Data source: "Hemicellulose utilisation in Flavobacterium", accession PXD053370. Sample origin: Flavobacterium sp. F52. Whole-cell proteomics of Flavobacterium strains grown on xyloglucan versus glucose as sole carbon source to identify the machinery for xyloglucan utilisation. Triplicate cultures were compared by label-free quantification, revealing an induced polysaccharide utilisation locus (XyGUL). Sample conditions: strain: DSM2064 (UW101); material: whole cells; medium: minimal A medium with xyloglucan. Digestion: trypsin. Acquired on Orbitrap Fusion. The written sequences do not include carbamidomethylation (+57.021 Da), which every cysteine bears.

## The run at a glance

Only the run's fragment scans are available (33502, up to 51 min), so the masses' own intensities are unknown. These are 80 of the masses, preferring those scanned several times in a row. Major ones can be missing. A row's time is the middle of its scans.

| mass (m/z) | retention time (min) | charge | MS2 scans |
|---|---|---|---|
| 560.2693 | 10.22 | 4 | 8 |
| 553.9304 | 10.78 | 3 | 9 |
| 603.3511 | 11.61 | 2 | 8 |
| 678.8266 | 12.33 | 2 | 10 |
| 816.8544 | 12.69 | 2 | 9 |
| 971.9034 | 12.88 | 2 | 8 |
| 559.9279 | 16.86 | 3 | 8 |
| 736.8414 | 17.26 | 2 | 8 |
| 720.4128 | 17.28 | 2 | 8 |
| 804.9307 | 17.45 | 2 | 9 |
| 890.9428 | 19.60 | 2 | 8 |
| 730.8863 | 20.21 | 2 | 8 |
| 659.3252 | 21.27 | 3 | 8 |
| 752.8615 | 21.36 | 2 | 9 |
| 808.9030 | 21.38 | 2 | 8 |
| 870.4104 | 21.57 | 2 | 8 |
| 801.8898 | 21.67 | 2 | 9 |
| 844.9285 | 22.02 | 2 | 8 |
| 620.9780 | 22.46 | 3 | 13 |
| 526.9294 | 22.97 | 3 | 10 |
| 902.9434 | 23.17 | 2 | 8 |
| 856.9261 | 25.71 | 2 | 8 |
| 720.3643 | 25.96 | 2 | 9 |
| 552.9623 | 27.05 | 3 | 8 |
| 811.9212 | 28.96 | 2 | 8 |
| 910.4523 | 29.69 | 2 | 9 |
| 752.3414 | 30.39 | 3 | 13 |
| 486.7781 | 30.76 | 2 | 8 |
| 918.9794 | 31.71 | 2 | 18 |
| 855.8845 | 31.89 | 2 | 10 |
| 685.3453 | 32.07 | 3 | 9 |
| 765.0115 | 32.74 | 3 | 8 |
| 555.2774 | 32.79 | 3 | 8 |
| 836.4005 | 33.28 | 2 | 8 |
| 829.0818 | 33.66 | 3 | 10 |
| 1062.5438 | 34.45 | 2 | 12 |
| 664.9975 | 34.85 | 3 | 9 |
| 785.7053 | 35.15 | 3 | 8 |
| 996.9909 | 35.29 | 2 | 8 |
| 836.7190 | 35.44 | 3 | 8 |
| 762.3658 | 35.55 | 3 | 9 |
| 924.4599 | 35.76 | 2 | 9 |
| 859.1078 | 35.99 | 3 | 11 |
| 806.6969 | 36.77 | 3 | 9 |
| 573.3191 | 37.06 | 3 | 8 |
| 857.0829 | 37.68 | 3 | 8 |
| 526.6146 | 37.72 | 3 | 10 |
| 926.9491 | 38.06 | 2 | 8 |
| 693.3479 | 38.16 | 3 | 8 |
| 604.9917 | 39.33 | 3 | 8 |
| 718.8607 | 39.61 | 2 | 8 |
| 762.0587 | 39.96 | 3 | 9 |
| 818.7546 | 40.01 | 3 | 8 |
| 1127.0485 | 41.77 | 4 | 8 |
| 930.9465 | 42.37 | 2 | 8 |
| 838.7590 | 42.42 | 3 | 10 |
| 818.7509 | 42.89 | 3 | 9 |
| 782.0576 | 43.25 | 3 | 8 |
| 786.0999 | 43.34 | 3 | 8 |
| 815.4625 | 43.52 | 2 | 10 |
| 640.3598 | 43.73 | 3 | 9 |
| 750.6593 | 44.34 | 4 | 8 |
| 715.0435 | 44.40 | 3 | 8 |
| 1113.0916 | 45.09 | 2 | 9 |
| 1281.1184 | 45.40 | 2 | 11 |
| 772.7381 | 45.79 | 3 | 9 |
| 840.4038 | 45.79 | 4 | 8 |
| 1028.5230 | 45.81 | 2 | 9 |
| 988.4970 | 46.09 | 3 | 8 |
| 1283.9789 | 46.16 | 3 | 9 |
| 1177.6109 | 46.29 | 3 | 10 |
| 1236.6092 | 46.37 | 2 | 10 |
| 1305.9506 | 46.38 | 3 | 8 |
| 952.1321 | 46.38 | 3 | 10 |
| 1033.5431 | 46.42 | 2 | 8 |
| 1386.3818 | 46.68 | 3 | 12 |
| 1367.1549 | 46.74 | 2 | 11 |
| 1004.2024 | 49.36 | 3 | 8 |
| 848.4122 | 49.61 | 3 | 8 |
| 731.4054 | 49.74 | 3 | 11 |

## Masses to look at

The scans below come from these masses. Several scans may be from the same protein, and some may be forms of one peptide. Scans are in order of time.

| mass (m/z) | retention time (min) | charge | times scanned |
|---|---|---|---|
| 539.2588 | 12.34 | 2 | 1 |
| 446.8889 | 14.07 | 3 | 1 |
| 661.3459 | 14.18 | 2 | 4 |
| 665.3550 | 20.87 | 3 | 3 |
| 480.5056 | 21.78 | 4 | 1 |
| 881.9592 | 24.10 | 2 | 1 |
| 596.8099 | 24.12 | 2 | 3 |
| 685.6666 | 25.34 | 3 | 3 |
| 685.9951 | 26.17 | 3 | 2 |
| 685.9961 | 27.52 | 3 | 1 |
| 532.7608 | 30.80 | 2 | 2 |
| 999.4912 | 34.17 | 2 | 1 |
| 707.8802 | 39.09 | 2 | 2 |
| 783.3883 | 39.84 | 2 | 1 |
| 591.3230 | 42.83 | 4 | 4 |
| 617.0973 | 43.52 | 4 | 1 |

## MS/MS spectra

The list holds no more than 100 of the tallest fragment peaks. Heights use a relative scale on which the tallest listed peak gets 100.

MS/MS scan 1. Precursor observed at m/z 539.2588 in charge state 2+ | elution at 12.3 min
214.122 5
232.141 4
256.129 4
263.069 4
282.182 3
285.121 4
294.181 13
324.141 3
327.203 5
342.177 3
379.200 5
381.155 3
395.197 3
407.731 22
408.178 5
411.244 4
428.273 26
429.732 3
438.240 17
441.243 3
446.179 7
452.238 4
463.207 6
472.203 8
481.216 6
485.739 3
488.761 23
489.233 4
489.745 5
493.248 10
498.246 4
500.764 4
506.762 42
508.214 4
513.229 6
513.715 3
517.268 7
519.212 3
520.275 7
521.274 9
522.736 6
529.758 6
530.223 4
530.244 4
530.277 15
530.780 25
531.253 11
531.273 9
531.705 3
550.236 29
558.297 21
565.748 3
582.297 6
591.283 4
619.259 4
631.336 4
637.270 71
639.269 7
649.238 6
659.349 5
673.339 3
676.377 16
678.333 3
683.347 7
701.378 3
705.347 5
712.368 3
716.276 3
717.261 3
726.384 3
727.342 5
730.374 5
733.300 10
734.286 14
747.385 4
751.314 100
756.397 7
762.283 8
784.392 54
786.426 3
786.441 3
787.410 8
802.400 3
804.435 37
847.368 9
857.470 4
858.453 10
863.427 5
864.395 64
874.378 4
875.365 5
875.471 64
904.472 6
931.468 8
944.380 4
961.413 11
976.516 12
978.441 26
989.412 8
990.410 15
Identified fragments: [(463.21, "y_3 +CQR"), (550.24, "y_4 +S"), (637.27, "y_5 +S"), (751.31, "y_6 +N"), (864.40, "y_7 +L"), (978.44, "y_8 +N"), (327.20, "b_3 +VNL"), (441.24, "b_4 +N"), (446.18, "y_3-NH3"), (619.26, "y_5-H2O"), (733.30, "y_6-H2O"), (734.29, "y_6-NH3"), (847.37, "y_7-NH3"), (961.41, "y_8-NH3"), (481.22, "y_8-NH3^2"), (342.18, "internal NLN")]
Likeliest peptide: VNLNSSCQR
ID confidence: 0.99
From: Glyceraldehyde-3-phosphate dehydrogenase (NADP+) (gapN, A0AAC9D1B9, Flavobacterium anhuiense)

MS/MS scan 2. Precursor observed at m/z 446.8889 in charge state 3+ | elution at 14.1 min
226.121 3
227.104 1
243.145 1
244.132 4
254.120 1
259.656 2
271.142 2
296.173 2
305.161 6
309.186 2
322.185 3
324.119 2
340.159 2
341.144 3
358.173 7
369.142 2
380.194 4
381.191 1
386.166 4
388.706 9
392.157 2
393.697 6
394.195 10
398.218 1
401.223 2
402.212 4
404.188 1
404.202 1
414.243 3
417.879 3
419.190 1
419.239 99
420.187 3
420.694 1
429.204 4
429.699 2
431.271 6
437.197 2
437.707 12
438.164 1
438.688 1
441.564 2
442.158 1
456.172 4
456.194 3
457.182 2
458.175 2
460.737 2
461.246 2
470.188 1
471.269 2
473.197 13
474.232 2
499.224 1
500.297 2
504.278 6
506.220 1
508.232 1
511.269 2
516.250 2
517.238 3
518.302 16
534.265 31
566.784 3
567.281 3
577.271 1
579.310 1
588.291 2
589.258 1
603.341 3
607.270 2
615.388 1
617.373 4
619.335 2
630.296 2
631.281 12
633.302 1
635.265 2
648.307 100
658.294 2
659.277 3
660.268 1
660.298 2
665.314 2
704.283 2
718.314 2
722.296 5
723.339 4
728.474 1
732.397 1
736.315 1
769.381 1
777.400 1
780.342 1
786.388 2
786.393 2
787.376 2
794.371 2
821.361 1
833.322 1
Identified fragments: [(504.28, "y_5"), (603.34, "y_6 +V"), (588.29, "y_11^2"), (736.32, "b_6"), (244.13, "y_5-NH3^2"), (718.31, "b_6-H2O")]
Likeliest peptide: YDNTEIVGDKGK
ID confidence: 0.90
From: Predicted dehydrogenase (SAMN02927916_0622, A0ABY0L9T3, Flavobacterium anhuiense)
Likely co-fragmented peptide: DKNDPFR [z=2] - y_2 322.19, b_3 358.17, y_3 419.24, b_4 473.20, y_4 534.27, y_5 648.31

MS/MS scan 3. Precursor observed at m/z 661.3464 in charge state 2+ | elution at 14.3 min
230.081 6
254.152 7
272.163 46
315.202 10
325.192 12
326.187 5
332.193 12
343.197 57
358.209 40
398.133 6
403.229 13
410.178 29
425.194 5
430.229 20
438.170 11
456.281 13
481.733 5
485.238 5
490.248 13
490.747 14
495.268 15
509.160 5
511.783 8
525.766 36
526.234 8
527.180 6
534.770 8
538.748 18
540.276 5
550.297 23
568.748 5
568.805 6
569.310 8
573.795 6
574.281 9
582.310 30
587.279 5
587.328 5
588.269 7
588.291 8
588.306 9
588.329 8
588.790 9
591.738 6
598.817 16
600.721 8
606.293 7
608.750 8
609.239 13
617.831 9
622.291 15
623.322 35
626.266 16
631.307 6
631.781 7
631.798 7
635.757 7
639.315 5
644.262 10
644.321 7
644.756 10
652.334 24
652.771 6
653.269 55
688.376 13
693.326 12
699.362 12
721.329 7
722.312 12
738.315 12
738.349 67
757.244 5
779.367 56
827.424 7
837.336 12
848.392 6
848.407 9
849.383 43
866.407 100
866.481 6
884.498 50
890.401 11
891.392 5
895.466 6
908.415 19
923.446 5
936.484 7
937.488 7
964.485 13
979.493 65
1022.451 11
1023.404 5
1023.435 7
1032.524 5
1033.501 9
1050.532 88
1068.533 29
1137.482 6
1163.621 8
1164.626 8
Identified fragments: [(358.21, "y_3 +PNK"), (495.27, "y_4 +H"), (623.32, "y_5 +Q"), (738.35, "y_6 +D"), (866.41, "y_7 +Q"), (979.49, "y_8 +L"), (490.25, "y_8^2"), (1050.53, "y_9 +A"), (525.77, "y_9^2"), (1163.62, "y_10 +I"), (582.31, "y_10^2"), (617.83, "y_11^2 +A"), (272.16, "b_3 +SAI"), (343.20, "b_4 +A"), (456.28, "b_5 +L"), (699.36, "b_7 +QD"), (827.42, "b_8 +Q"), (964.49, "b_9 +H"), (588.29, "b_11^2 +PN"), (606.29, "y_5-NH3"), (721.33, "y_6-NH3"), (848.41, "y_7-H2O"), (849.38, "y_7-NH3"), (425.19, "y_7-NH3^2"), (481.73, "y_8-NH3^2"), (1032.52, "y_9-H2O"), (1033.50, "y_9-NH3"), (573.80, "y_10-NH3^2"), (254.15, "b_3-H2O"), (325.19, "b_4-H2O"), (315.20, "a_4"), (936.48, "a_9"), (652.33, "precursor-H2O^2"), (485.24, "internal LQDQ"), (490.75, "y_8^2+i"), (588.79, "b_11^2+i"), (937.49, "a_9+i"), (1164.63, "y_10+i")]
Likeliest peptide: SAIALQDQHPNK
ID confidence: 0.99
From: Glyceraldehyde-3-phosphate dehydrogenase (NADP+) (gapN, A0AAC9D1B9, Flavobacterium anhuiense)

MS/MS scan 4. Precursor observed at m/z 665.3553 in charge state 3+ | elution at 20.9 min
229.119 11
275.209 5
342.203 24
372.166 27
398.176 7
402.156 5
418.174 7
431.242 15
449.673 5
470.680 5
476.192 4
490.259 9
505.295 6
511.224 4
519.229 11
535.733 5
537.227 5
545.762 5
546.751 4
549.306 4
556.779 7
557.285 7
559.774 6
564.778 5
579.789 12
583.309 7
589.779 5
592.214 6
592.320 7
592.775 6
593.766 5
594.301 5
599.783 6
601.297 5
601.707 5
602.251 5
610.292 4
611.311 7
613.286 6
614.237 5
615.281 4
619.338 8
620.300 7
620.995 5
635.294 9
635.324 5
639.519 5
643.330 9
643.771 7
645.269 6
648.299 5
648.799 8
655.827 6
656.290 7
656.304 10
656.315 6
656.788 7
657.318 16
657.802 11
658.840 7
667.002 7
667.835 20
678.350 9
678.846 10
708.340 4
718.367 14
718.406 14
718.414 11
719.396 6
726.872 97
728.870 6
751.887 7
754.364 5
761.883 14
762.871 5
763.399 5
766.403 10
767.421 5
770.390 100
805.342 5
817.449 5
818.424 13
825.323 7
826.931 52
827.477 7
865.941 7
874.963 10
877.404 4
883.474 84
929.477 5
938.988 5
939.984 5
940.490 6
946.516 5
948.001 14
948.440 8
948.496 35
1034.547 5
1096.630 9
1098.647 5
Identified fragments: [(275.21, "y_2 +KK"), (505.30, "y_4 +TE"), (619.34, "y_5 +N"), (718.41, "y_6 +V"), (946.52, "y_8 +VE"), (678.35, "y_12^2"), (726.87, "y_13^2 +P"), (770.39, "y_14^2 +S"), (826.93, "y_15^2 +L"), (883.47, "y_16^2 +I"), (948.00, "y_17^2 +E"), (229.12, "b_2 +VE"), (342.20, "b_3 +I"), (929.48, "y_8-NH3"), (718.37, "y_13-NH3^2"), (761.88, "y_14-NH3^2"), (818.42, "y_15-NH3^2"), (874.96, "y_16-NH3^2"), (938.99, "y_17-H2O^2"), (678.85, "y_12^2+i")]
Likeliest peptide: VEILSPANHSVEVNTEKK
ID confidence: 0.99

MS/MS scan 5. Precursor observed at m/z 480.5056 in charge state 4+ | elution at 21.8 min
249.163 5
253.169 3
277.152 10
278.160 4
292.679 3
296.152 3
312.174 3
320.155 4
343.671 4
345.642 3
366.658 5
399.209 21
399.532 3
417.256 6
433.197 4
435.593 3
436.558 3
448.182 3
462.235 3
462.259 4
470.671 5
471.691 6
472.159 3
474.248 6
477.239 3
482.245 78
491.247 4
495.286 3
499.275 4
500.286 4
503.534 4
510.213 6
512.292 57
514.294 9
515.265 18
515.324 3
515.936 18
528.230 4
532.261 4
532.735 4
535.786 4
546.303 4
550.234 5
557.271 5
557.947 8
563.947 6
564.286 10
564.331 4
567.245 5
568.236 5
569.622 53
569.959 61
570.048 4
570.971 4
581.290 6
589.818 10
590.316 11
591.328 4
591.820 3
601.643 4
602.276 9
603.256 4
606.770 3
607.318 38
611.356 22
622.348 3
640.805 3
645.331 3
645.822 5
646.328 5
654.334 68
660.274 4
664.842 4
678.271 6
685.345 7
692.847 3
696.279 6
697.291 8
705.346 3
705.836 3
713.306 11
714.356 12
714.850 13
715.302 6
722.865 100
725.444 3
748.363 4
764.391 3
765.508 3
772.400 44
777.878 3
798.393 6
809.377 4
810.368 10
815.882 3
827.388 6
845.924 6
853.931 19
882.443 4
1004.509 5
Identified fragments: [(417.26, "y_3 +NKR"), (564.33, "y_4 +F"), (546.30, "y_8^2"), (589.82, "y_9^2 +S"), (654.33, "y_10^2 +E"), (436.56, "y_10^3"), (722.87, "y_11^2 +H"), (482.25, "y_11^3"), (772.40, "y_12^2 +V"), (515.27, "y_12^3"), (853.93, "y_13^2 +Y"), (569.62, "y_13^3"), (607.32, "y_14^3 +L"), (645.33, "y_10-H2O^2"), (645.82, "y_10-NH3^2"), (714.36, "y_11-NH3^2"), (462.26, "b_8-H2O^2"), (277.15, "internal LY"), (569.96, "y_13^3+i"), (590.32, "y_9^2+i"), (646.33, "y_10-NH3^2+i")]
Likeliest peptide: VLYVHESIREEFNKR
ID confidence: 0.99
From: Glyceraldehyde-3-phosphate dehydrogenase (NADP+) (gapN, A0AAC9D1B9, Flavobacterium anhuiense)

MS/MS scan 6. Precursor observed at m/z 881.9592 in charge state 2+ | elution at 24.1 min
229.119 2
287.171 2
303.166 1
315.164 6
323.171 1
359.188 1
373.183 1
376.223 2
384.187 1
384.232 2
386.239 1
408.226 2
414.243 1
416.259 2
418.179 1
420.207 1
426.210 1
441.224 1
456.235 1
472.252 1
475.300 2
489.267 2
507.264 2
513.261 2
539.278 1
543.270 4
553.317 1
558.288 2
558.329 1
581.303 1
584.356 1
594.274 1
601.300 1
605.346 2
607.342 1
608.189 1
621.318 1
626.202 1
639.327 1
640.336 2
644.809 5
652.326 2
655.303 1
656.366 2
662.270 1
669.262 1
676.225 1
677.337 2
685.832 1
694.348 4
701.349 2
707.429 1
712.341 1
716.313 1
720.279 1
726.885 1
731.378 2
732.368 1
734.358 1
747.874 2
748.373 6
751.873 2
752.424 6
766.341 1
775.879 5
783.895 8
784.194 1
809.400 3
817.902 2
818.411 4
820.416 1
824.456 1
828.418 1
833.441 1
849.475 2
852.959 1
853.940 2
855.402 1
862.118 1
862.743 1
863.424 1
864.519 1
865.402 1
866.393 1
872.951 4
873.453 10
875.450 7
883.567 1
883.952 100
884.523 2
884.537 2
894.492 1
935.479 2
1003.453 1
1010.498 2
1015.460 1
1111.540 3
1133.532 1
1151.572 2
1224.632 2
Compared with scan 5, this peptide measures about 156.09 Da lighter. Shifted by that mass, divided by the ion's charge: that scan's y_11^2 to 644.81 (y_10^2 here), y_12^2 to 694.35 (y_11^2 here), y_13^2 to 775.88 (y_12^2 here).
Identified fragments: [(408.23, "y_3 +FNK"), (935.48, "y_7"), (1151.57, "y_9 +ES"), (644.81, "y_10^2 +H"), (694.35, "y_11^2 +V"), (775.88, "y_12^2 +Y"), (376.22, "b_3 +VLY"), (475.30, "b_4 +V"), (828.42, "b_7 +HES"), (751.87, "b_12^2"), (1133.53, "y_9-H2O"), (685.83, "y_11-NH3^2"), (872.95, "precursor-H2O^2"), (873.45, "precursor-NH3^2")]
Likeliest peptide: VLYVHESIREEFNK
ID confidence: 0.90
From: Glyceraldehyde-3-phosphate dehydrogenase (NADP+) (gapN, A0AAC9D1B9, Flavobacterium anhuiense)

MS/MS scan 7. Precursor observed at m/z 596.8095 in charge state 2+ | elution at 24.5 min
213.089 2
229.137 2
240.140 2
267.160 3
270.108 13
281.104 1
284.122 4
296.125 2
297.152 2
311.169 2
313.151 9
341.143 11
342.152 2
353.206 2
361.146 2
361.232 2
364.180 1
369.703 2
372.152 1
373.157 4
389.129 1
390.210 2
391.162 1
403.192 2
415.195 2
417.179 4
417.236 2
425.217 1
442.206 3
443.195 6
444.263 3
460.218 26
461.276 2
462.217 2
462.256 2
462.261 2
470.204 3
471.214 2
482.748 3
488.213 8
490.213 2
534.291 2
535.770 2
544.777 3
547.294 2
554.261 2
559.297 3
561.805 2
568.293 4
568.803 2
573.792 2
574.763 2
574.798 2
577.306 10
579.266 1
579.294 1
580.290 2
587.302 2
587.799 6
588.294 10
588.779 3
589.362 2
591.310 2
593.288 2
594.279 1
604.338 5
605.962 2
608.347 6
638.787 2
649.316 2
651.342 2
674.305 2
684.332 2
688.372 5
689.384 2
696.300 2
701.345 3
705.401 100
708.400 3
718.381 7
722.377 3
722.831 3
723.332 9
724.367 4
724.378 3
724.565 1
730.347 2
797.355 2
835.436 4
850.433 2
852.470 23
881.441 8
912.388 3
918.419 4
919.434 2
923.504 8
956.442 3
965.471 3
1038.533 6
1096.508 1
Identified fragments: [(461.28, "y_4"), (608.35, "y_5 +F"), (705.40, "y_6 +P"), (353.21, "y_6^2"), (852.47, "y_7 +F"), (923.50, "y_8 +A"), (462.26, "y_8^2"), (1038.53, "y_9 +D"), (568.29, "y_10^2 +P"), (270.11, "b_3 +GPD"), (341.14, "b_4 +A"), (488.21, "b_5 +F"), (688.37, "y_6-NH3"), (835.44, "y_7-NH3"), (559.30, "y_10-H2O^2"), (470.20, "b_5-H2O"), (313.15, "a_4"), (460.22, "a_5"), (587.80, "precursor-H2O^2"), (588.29, "precursor-NH3^2"), (284.12, "internal PDA")]
Likeliest peptide: GPDAFPFTGRK
ID confidence: 0.99
From: Glyceraldehyde-3-phosphate dehydrogenase (NADP+) (gapN, A0AAC9D1B9, Flavobacterium anhuiense)

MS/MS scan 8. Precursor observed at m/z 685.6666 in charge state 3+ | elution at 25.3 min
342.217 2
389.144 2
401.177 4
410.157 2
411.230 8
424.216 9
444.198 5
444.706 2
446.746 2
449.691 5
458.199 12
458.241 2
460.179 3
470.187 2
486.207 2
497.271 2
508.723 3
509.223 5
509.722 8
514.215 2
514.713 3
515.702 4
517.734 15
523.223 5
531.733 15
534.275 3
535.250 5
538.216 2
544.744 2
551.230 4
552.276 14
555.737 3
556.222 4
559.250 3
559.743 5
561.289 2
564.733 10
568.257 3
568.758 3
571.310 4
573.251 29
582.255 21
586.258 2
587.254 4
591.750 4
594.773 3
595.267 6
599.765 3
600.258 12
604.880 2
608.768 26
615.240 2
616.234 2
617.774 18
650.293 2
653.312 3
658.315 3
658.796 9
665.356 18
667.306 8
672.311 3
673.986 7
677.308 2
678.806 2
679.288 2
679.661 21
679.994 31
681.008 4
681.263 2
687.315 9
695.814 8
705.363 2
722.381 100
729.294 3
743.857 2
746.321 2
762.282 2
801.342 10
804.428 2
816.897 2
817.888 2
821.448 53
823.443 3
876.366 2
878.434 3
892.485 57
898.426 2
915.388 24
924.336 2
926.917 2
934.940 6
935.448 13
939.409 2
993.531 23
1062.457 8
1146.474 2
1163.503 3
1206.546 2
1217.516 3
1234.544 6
Identified fragments: [(424.22, "y_3 +YNK"), (552.28, "y_4 +Q"), (665.36, "y_5 +I"), (722.38, "y_6 +G"), (821.45, "y_7 +V"), (411.23, "y_7^2"), (892.49, "y_8 +A"), (446.75, "y_8^2"), (993.53, "y_9 +T"), (497.27, "y_9^2"), (934.94, "y_16^2"), (801.34, "b_7"), (401.18, "b_7^2"), (915.39, "b_8 +N"), (458.20, "b_8^2"), (1062.46, "b_9 +F"), (531.73, "b_9^2"), (1163.50, "b_10 +T"), (582.26, "b_10^2"), (1234.54, "b_11 +A"), (617.77, "b_11^2"), (667.31, "b_12^2 +V"), (695.81, "b_13^2 +G"), (535.25, "y_4-NH3"), (705.36, "y_6-NH3"), (804.43, "y_7-NH3"), (449.69, "b_8-NH3^2"), (523.22, "b_9-NH3^2"), (1146.47, "b_10-NH3"), (573.25, "b_10-H2O^2"), (1217.52, "b_11-NH3"), (608.77, "b_11-H2O^2"), (658.80, "b_12-NH3^2"), (743.86, "b_14-NH3^2"), (1206.55, "a_11"), (679.66, "precursor-H2O^3"), (679.99, "precursor-NH3^3"), (935.45, "y_16^2+i")]
Likeliest peptide: SVDRNNDNFTAVGIQYNK
ID confidence: 0.99

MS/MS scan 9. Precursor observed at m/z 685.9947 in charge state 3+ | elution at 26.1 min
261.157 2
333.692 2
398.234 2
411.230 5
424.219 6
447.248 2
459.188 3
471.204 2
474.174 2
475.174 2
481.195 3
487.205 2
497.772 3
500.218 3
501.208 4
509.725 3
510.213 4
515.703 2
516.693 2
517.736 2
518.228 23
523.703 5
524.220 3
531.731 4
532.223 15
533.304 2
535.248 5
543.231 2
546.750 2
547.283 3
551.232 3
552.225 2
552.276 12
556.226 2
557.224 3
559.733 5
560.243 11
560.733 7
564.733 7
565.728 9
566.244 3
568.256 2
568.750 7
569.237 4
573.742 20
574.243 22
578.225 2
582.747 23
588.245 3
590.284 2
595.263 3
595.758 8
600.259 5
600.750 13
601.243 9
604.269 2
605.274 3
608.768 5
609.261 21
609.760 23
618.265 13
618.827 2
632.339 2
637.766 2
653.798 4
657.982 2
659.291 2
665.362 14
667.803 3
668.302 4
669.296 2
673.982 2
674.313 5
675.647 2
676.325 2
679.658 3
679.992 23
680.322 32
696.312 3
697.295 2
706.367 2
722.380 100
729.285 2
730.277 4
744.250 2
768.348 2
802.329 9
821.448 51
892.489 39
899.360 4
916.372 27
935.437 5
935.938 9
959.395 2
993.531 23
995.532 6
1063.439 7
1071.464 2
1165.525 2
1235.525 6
Relative to scan 8, the neutral mass is about 0.98 Da heavier. The peaks in common include scan 8's y_3, y_4, y_5, y_6, y_7, y_7^2, y_8 and y_9. Moved by the same mass, divided by the ion's charge: that scan's b_7 to 802.33, b_8 to 916.37, b_9 to 1063.44, b_9^2 to 532.22, b_10^2 to 582.75.
Identified fragments: [(261.16, "y_2 +NK"), (424.22, "y_3 +Y"), (552.28, "y_4 +Q"), (665.36, "y_5 +I"), (722.38, "y_6 +G"), (821.45, "y_7 +V"), (411.23, "y_7^2"), (892.49, "y_8 +A"), (993.53, "y_9 +T"), (935.44, "y_16^2"), (802.33, "b_7"), (916.37, "b_8 +N"), (1063.44, "b_9 +F"), (532.22, "b_9^2"), (582.75, "b_10^2 +T"), (1235.53, "b_11 +A"), (618.27, "b_11^2"), (667.80, "b_12^2 +V"), (696.31, "b_13^2 +G"), (535.25, "y_4-NH3"), (618.83, "y_11-H2O^2"), (669.30, "b_6-H2O"), (573.74, "b_10-H2O^2"), (609.26, "b_11-H2O^2"), (659.29, "b_12-NH3^2"), (679.99, "precursor-H2O^3"), (680.32, "precursor-NH3^3"), (574.24, "b_10-H2O^2+i"), (609.76, "b_11-H2O^2+i"), (668.30, "b_12^2+i"), (935.94, "y_16^2+i")]
Likeliest peptide: SVDRN[+0.9840]NDNFTAVGIQYNK
ID confidence: 0.50
Other contenders: SVDRNN[+0.9840]DNFTAVGIQYNK (0.40)

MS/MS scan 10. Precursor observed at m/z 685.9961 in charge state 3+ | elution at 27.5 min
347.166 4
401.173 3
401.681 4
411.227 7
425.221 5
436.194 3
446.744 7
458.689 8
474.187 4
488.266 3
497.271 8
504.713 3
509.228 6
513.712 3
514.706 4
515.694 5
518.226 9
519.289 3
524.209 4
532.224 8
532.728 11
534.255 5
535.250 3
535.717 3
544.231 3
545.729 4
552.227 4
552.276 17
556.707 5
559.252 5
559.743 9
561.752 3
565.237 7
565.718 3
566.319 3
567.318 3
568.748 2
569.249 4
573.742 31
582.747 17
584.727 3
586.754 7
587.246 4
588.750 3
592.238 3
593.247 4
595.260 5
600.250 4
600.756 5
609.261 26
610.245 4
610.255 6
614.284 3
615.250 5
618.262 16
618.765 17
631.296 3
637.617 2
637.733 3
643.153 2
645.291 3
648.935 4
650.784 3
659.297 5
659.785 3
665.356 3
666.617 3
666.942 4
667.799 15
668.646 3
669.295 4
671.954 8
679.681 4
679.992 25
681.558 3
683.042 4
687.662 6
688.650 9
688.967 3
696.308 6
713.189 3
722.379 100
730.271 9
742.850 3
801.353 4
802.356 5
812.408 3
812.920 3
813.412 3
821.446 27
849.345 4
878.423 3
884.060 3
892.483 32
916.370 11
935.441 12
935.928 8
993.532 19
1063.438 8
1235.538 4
Relative to scan 8, this peptide measures about 0.99 Da heavier. Recurring here: scan 8's y_5, y_6, y_7, y_7^2, y_8, y_8^2, y_9 and y_9^2. Moved by the same mass, divided by the ion's charge: that scan's b_8 to 916.37, b_8^2 to 458.69, b_9 to 1063.44, b_9^2 to 532.22, b_10^2 to 582.75.
Identified fragments: [(552.28, "y_4"), (665.36, "y_5 +I"), (722.38, "y_6 +G"), (821.45, "y_7 +V"), (411.23, "y_7^2"), (892.48, "y_8 +A"), (446.74, "y_8^2"), (993.53, "y_9 +T"), (497.27, "y_9^2"), (742.85, "y_13^2"), (935.44, "y_16^2 +DRN"), (801.35, "b_7"), (401.17, "b_7^2"), (916.37, "b_8 +N[+0.9840]"), (458.69, "b_8^2"), (1063.44, "b_9 +F"), (532.22, "b_9^2"), (582.75, "b_10^2 +T"), (618.26, "b_11^2 +A"), (667.80, "b_12^2 +V"), (696.31, "b_13^2 +G"), (535.25, "y_4-NH3"), (488.27, "y_9-H2O^2"), (669.30, "b_6-NH3"), (573.74, "b_10-H2O^2"), (609.26, "b_11-H2O^2"), (679.99, "precursor-H2O^3"), (618.77, "b_11^2+i")]
Likeliest peptide: SVDRNNDN[+0.9840]FTAVGIQYNK
ID confidence: 0.95

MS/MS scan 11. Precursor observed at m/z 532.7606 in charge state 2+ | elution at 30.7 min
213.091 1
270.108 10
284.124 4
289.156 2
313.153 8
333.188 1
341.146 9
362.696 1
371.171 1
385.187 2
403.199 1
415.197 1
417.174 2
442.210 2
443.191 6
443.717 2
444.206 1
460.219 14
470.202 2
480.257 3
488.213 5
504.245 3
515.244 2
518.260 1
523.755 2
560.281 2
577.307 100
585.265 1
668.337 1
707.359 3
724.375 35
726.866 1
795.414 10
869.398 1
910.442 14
Against scan 7, this peptide measures about 128.10 Da lighter. Recurring here: scan 7's b_3, b_4 and b_5. Shifted by that mass, divided by the ion's charge: that scan's y_5 to 480.26 (y_4 here), y_6 to 577.31 (y_5 here), y_6^2 to 289.16 (y_5^2 here), y_7 to 724.38 (y_6 here), y_8 to 795.41 (y_7 here).
Identified fragments: [(333.19, "y_3 +TGR"), (480.26, "y_4 +F"), (577.31, "y_5 +P"), (289.16, "y_5^2"), (724.38, "y_6 +F"), (362.70, "y_6^2"), (795.41, "y_7 +A"), (910.44, "y_8 +D"), (504.25, "y_9^2 +P"), (270.11, "b_3 +GPD"), (341.15, "b_4 +A"), (488.21, "b_5 +F"), (585.27, "b_6 +P"), (560.28, "y_5-NH3"), (470.20, "b_5-H2O"), (460.22, "a_5"), (523.76, "precursor-H2O^2"), (284.12, "internal PDA"), (403.20, "internal PFTG")]
Likeliest peptide: GPDAFPFTGR
ID confidence: 0.99
From: Glyceraldehyde-3-phosphate dehydrogenase (NADP+) (gapN, A0AAC9D1B9, Flavobacterium anhuiense)

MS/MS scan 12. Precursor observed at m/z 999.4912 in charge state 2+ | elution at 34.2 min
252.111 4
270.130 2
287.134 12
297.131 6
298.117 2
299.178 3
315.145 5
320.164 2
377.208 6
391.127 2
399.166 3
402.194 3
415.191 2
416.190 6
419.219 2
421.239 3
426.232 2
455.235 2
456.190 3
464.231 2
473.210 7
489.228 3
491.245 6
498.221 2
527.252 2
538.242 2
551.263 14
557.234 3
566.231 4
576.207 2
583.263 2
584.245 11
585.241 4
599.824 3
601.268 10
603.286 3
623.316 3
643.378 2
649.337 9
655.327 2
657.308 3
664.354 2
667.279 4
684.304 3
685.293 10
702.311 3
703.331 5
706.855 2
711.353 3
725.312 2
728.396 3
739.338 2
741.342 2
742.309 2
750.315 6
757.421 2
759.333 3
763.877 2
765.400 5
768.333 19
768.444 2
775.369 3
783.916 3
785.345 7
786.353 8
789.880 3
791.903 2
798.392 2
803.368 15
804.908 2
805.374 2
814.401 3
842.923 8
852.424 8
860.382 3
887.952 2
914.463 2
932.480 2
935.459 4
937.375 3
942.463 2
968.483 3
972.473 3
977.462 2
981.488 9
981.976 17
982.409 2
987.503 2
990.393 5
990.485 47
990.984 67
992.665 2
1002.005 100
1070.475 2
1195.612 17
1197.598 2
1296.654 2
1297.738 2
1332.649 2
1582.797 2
Identified fragments: [(377.21, "y_3 +TEK"), (464.23, "y_4 +S"), (551.26, "y_5 +S"), (664.35, "y_6 +I"), (765.40, "y_7 +T"), (852.42, "y_8 +S"), (1195.61, "y_11 +PVF"), (1296.65, "y_12 +T"), (1582.80, "y_15 +GQT"), (791.90, "y_15^2"), (935.46, "y_17^2 +WT"), (315.15, "b_2 +QW"), (416.19, "b_3 +T"), (473.21, "b_4 +G"), (601.27, "b_5 +Q"), (702.31, "b_6 +T"), (803.37, "b_7 +T"), (491.25, "y_9-H2O^2"), (297.13, "b_2-H2O"), (298.12, "b_2-NH3"), (399.17, "b_3-NH3"), (456.19, "b_4-NH3"), (583.26, "b_5-H2O"), (584.25, "b_5-NH3"), (684.30, "b_6-H2O"), (685.29, "b_6-NH3"), (785.35, "b_7-H2O"), (786.35, "b_7-NH3"), (981.49, "b_9-H2O"), (775.37, "a_7"), (990.49, "precursor-H2O^2"), (990.98, "precursor-NH3^2"), (287.13, "internal TGQ")]
Likeliest peptide: QWTGQTTPVFSTISSTEK
ID confidence: 0.99
From: Glyceraldehyde-3-phosphate dehydrogenase (NADP+) (gapN, A0AAC9D1B9, Flavobacterium anhuiense)

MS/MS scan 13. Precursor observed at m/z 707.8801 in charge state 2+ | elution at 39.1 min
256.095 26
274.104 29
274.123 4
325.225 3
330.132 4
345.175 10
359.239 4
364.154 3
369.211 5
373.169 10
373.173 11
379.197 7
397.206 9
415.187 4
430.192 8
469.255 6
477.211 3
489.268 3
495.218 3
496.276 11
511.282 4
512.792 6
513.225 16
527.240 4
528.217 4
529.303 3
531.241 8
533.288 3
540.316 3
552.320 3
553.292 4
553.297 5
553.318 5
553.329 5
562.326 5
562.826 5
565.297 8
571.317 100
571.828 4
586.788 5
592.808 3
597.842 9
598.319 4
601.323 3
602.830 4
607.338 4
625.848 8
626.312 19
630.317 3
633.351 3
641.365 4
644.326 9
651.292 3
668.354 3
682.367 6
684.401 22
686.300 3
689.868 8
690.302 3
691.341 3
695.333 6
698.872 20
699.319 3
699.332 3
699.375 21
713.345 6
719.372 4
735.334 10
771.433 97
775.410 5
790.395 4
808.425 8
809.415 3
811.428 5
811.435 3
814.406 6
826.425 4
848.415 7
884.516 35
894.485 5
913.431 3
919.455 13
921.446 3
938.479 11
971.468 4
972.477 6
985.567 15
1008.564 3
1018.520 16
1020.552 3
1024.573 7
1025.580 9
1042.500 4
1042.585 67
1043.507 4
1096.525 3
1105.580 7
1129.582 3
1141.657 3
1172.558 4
Identified fragments: [(359.24, "y_3 +ALR"), (571.32, "y_5 +PD"), (684.40, "y_6 +I"), (771.43, "y_7 +S"), (884.52, "y_8 +L"), (985.57, "y_9 +T"), (1042.59, "y_10 +G"), (1141.66, "y_11 +V"), (274.10, "b_3 +DSA"), (373.17, "b_4 +V"), (430.19, "b_5 +G"), (531.24, "b_6 +T"), (644.33, "b_7 +L"), (1024.57, "y_10-H2O"), (512.79, "y_10-H2O^2"), (562.33, "y_11-H2O^2"), (562.83, "y_11-NH3^2"), (597.84, "y_12-H2O^2"), (641.37, "y_13-H2O^2"), (256.10, "b_3-H2O"), (513.23, "b_6-H2O"), (626.31, "b_7-H2O"), (713.35, "b_8-H2O"), (826.43, "b_9-H2O"), (345.18, "a_4"), (698.87, "precursor-H2O^2"), (699.38, "precursor-NH3^2"), (397.21, "internal IPDA"), (1025.58, "y_10-H2O+i")]
Likeliest peptide: DSAVGTLSIPDALR
ID confidence: 0.99
From: Glyceraldehyde-3-phosphate dehydrogenase (NADP+) (gapN, A0AAC9D1B9, Flavobacterium anhuiense)

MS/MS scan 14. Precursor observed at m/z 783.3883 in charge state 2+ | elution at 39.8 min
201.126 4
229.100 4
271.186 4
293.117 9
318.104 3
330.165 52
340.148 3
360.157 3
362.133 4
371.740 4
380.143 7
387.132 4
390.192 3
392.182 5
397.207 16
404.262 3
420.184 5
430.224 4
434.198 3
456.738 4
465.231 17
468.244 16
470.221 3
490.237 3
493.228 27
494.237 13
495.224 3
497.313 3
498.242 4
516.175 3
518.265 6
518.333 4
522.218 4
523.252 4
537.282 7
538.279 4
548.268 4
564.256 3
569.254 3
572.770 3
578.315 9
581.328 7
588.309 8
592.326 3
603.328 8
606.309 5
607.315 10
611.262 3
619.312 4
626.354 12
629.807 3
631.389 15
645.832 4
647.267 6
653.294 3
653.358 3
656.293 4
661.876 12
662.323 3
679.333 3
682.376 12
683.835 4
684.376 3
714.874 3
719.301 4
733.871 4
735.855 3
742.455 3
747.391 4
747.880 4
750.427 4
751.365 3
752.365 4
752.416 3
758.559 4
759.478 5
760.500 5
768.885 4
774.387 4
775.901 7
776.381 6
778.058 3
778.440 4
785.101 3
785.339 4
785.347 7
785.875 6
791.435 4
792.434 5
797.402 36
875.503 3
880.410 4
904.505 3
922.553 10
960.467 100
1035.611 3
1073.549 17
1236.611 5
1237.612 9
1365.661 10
Identified fragments: [(397.21, "y_3 +SYK"), (468.24, "y_4 +A"), (581.33, "y_5 +I"), (682.38, "y_6 +T"), (797.40, "y_7 +D"), (960.47, "y_8 +Y"), (1073.55, "y_9 +I"), (537.28, "y_9^2"), (1236.61, "y_10 +Y"), (1365.66, "y_11 +E"), (330.17, "b_3 +TVE"), (493.23, "b_4 +Y"), (606.31, "b_5 +I"), (751.37, "b_6-H2O"), (465.23, "a_4"), (578.32, "a_5"), (774.39, "precursor-H2O^2"), (362.13, "internal YDT-H2O"), (380.14, "internal YDT"), (392.18, "internal VEY")]
Likeliest peptide: TVEYIYDTIASYK
ID confidence: 0.99
From: Glyceraldehyde-3-phosphate dehydrogenase (NADP+) (gapN, A0AAC9D1B9, Flavobacterium anhuiense)

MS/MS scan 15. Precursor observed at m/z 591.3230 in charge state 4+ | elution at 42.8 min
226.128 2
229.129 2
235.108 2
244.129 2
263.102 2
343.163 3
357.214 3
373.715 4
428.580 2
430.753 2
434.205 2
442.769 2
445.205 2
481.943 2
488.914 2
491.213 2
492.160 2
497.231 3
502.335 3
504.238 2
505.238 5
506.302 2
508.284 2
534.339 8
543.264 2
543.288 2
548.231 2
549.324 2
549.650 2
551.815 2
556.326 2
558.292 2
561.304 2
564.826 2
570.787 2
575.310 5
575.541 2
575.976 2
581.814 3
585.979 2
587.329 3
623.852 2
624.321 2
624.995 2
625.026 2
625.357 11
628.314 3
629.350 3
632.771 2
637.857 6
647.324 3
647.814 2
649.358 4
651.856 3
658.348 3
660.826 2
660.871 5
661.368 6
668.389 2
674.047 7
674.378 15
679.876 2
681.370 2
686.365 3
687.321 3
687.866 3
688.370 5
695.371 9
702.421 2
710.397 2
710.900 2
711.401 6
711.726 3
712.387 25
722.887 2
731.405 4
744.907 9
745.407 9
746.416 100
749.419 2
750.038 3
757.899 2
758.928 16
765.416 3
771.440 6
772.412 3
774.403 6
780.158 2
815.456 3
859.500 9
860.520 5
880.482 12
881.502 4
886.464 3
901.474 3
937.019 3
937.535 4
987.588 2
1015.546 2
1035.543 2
Identified fragments: [(534.34, "y_4"), (649.36, "y_5 +D"), (746.42, "y_6 +P"), (373.72, "y_6^2"), (859.50, "y_7 +I"), (987.59, "y_8 +K"), (551.82, "y_9^2 +D"), (625.36, "y_10^2 +F"), (660.87, "y_11^2 +A"), (710.40, "y_12^2 +V"), (758.93, "y_13^2 +P"), (880.48, "y_15^2 +DK"), (587.33, "y_15^3"), (937.02, "y_16^2 +L"), (625.03, "y_16^3"), (674.05, "y_17^3 +F"), (712.39, "y_18^3 +D"), (745.41, "y_19^3 +V"), (343.16, "b_4"), (651.86, "y_11-H2O^2"), (235.11, "internal DF-CO"), (244.13, "internal DK"), (263.10, "internal DF"), (357.21, "internal LDK"), (491.21, "internal DFLD"), (661.37, "y_11^2+i"), (674.38, "y_17^3+i"), (710.90, "y_12^2+i")]
Likeliest peptide: GAVDFLDKPVAFDKIPDVFLR
ID confidence: 0.99

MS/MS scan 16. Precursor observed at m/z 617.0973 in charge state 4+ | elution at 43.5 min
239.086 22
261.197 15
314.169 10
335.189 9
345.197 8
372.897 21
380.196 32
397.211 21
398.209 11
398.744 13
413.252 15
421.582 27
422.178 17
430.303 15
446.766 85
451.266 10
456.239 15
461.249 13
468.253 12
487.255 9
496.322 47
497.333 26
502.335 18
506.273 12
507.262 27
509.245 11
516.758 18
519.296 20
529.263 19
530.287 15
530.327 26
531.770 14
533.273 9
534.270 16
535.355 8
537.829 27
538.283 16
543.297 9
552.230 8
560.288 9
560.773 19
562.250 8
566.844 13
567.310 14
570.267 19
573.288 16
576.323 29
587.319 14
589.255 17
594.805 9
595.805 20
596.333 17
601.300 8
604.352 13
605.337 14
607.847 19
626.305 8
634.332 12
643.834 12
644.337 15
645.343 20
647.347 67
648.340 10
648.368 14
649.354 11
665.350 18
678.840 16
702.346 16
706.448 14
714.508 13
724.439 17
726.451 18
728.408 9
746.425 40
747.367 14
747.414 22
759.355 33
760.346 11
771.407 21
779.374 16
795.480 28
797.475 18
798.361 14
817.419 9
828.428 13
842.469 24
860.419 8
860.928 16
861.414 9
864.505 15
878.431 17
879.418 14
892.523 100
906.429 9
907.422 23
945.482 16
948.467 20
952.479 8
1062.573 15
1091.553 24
Identified fragments: [(496.32, "y_4"), (724.44, "y_6 +VE"), (795.48, "y_7 +A"), (892.52, "y_8 +P"), (446.77, "y_8^2"), (421.58, "y_12^3"), (567.31, "b_6-H2O"), (643.83, "b_12-H2O^2"), (644.34, "b_12-NH3^2")]
Likeliest peptide: ALAEVTKDDFLTAVVPAVEHLVK
ID confidence: 0.60

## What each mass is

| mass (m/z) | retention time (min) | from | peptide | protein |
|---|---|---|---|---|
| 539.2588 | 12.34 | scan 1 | VNLNSSCQR | gapN |
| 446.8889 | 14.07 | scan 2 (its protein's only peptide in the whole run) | YDNTEIVGDKGK | Predicted dehydrogenase (A0ABY0L9T3) (rests on one peptide) |
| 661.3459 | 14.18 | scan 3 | SAIALQDQHPNK | gapN |
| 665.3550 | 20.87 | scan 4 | VEILSPANHSVEVNTEKK | - |
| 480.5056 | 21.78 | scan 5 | VLYVHESIREEFNKR | gapN |
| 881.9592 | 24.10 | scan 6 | VLYVHESIREEFNK | gapN |
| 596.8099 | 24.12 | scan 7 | GPDAFPFTGRK | gapN |
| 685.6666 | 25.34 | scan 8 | SVDRNNDNFTAVGIQYNK | - |
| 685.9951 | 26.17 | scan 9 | SVDRN[+0.9840]NDNFTAVGIQYNK (site uncertain) | - |
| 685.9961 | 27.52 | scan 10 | SVDRNNDN[+0.9840]FTAVGIQYNK | - |
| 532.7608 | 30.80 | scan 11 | GPDAFPFTGR | gapN |
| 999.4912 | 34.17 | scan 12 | QWTGQTTPVFSTISSTEK | gapN |
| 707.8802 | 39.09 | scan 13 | DSAVGTLSIPDALR | gapN |
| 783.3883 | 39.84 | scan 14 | TVEYIYDTIASYK | gapN |
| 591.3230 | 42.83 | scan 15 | GAVDFLDKPVAFDKIPDVFLR | - |
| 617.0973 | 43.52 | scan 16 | ALAEVTKDDFLTAVVPAVEHLVK (uncertain) | - |

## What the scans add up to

- Scans 1, 3, 5, 6, 7, 11, 12, 13 and 14: 9 peptides of Glyceraldehyde-3-phosphate dehydrogenase (NADP+) (gapN, A0AAC9D1B9, Flavobacterium anhuiense). These scans cover residues 27-44, 127-139, 252-263, 310-324 and 455-488 of its 526 residues.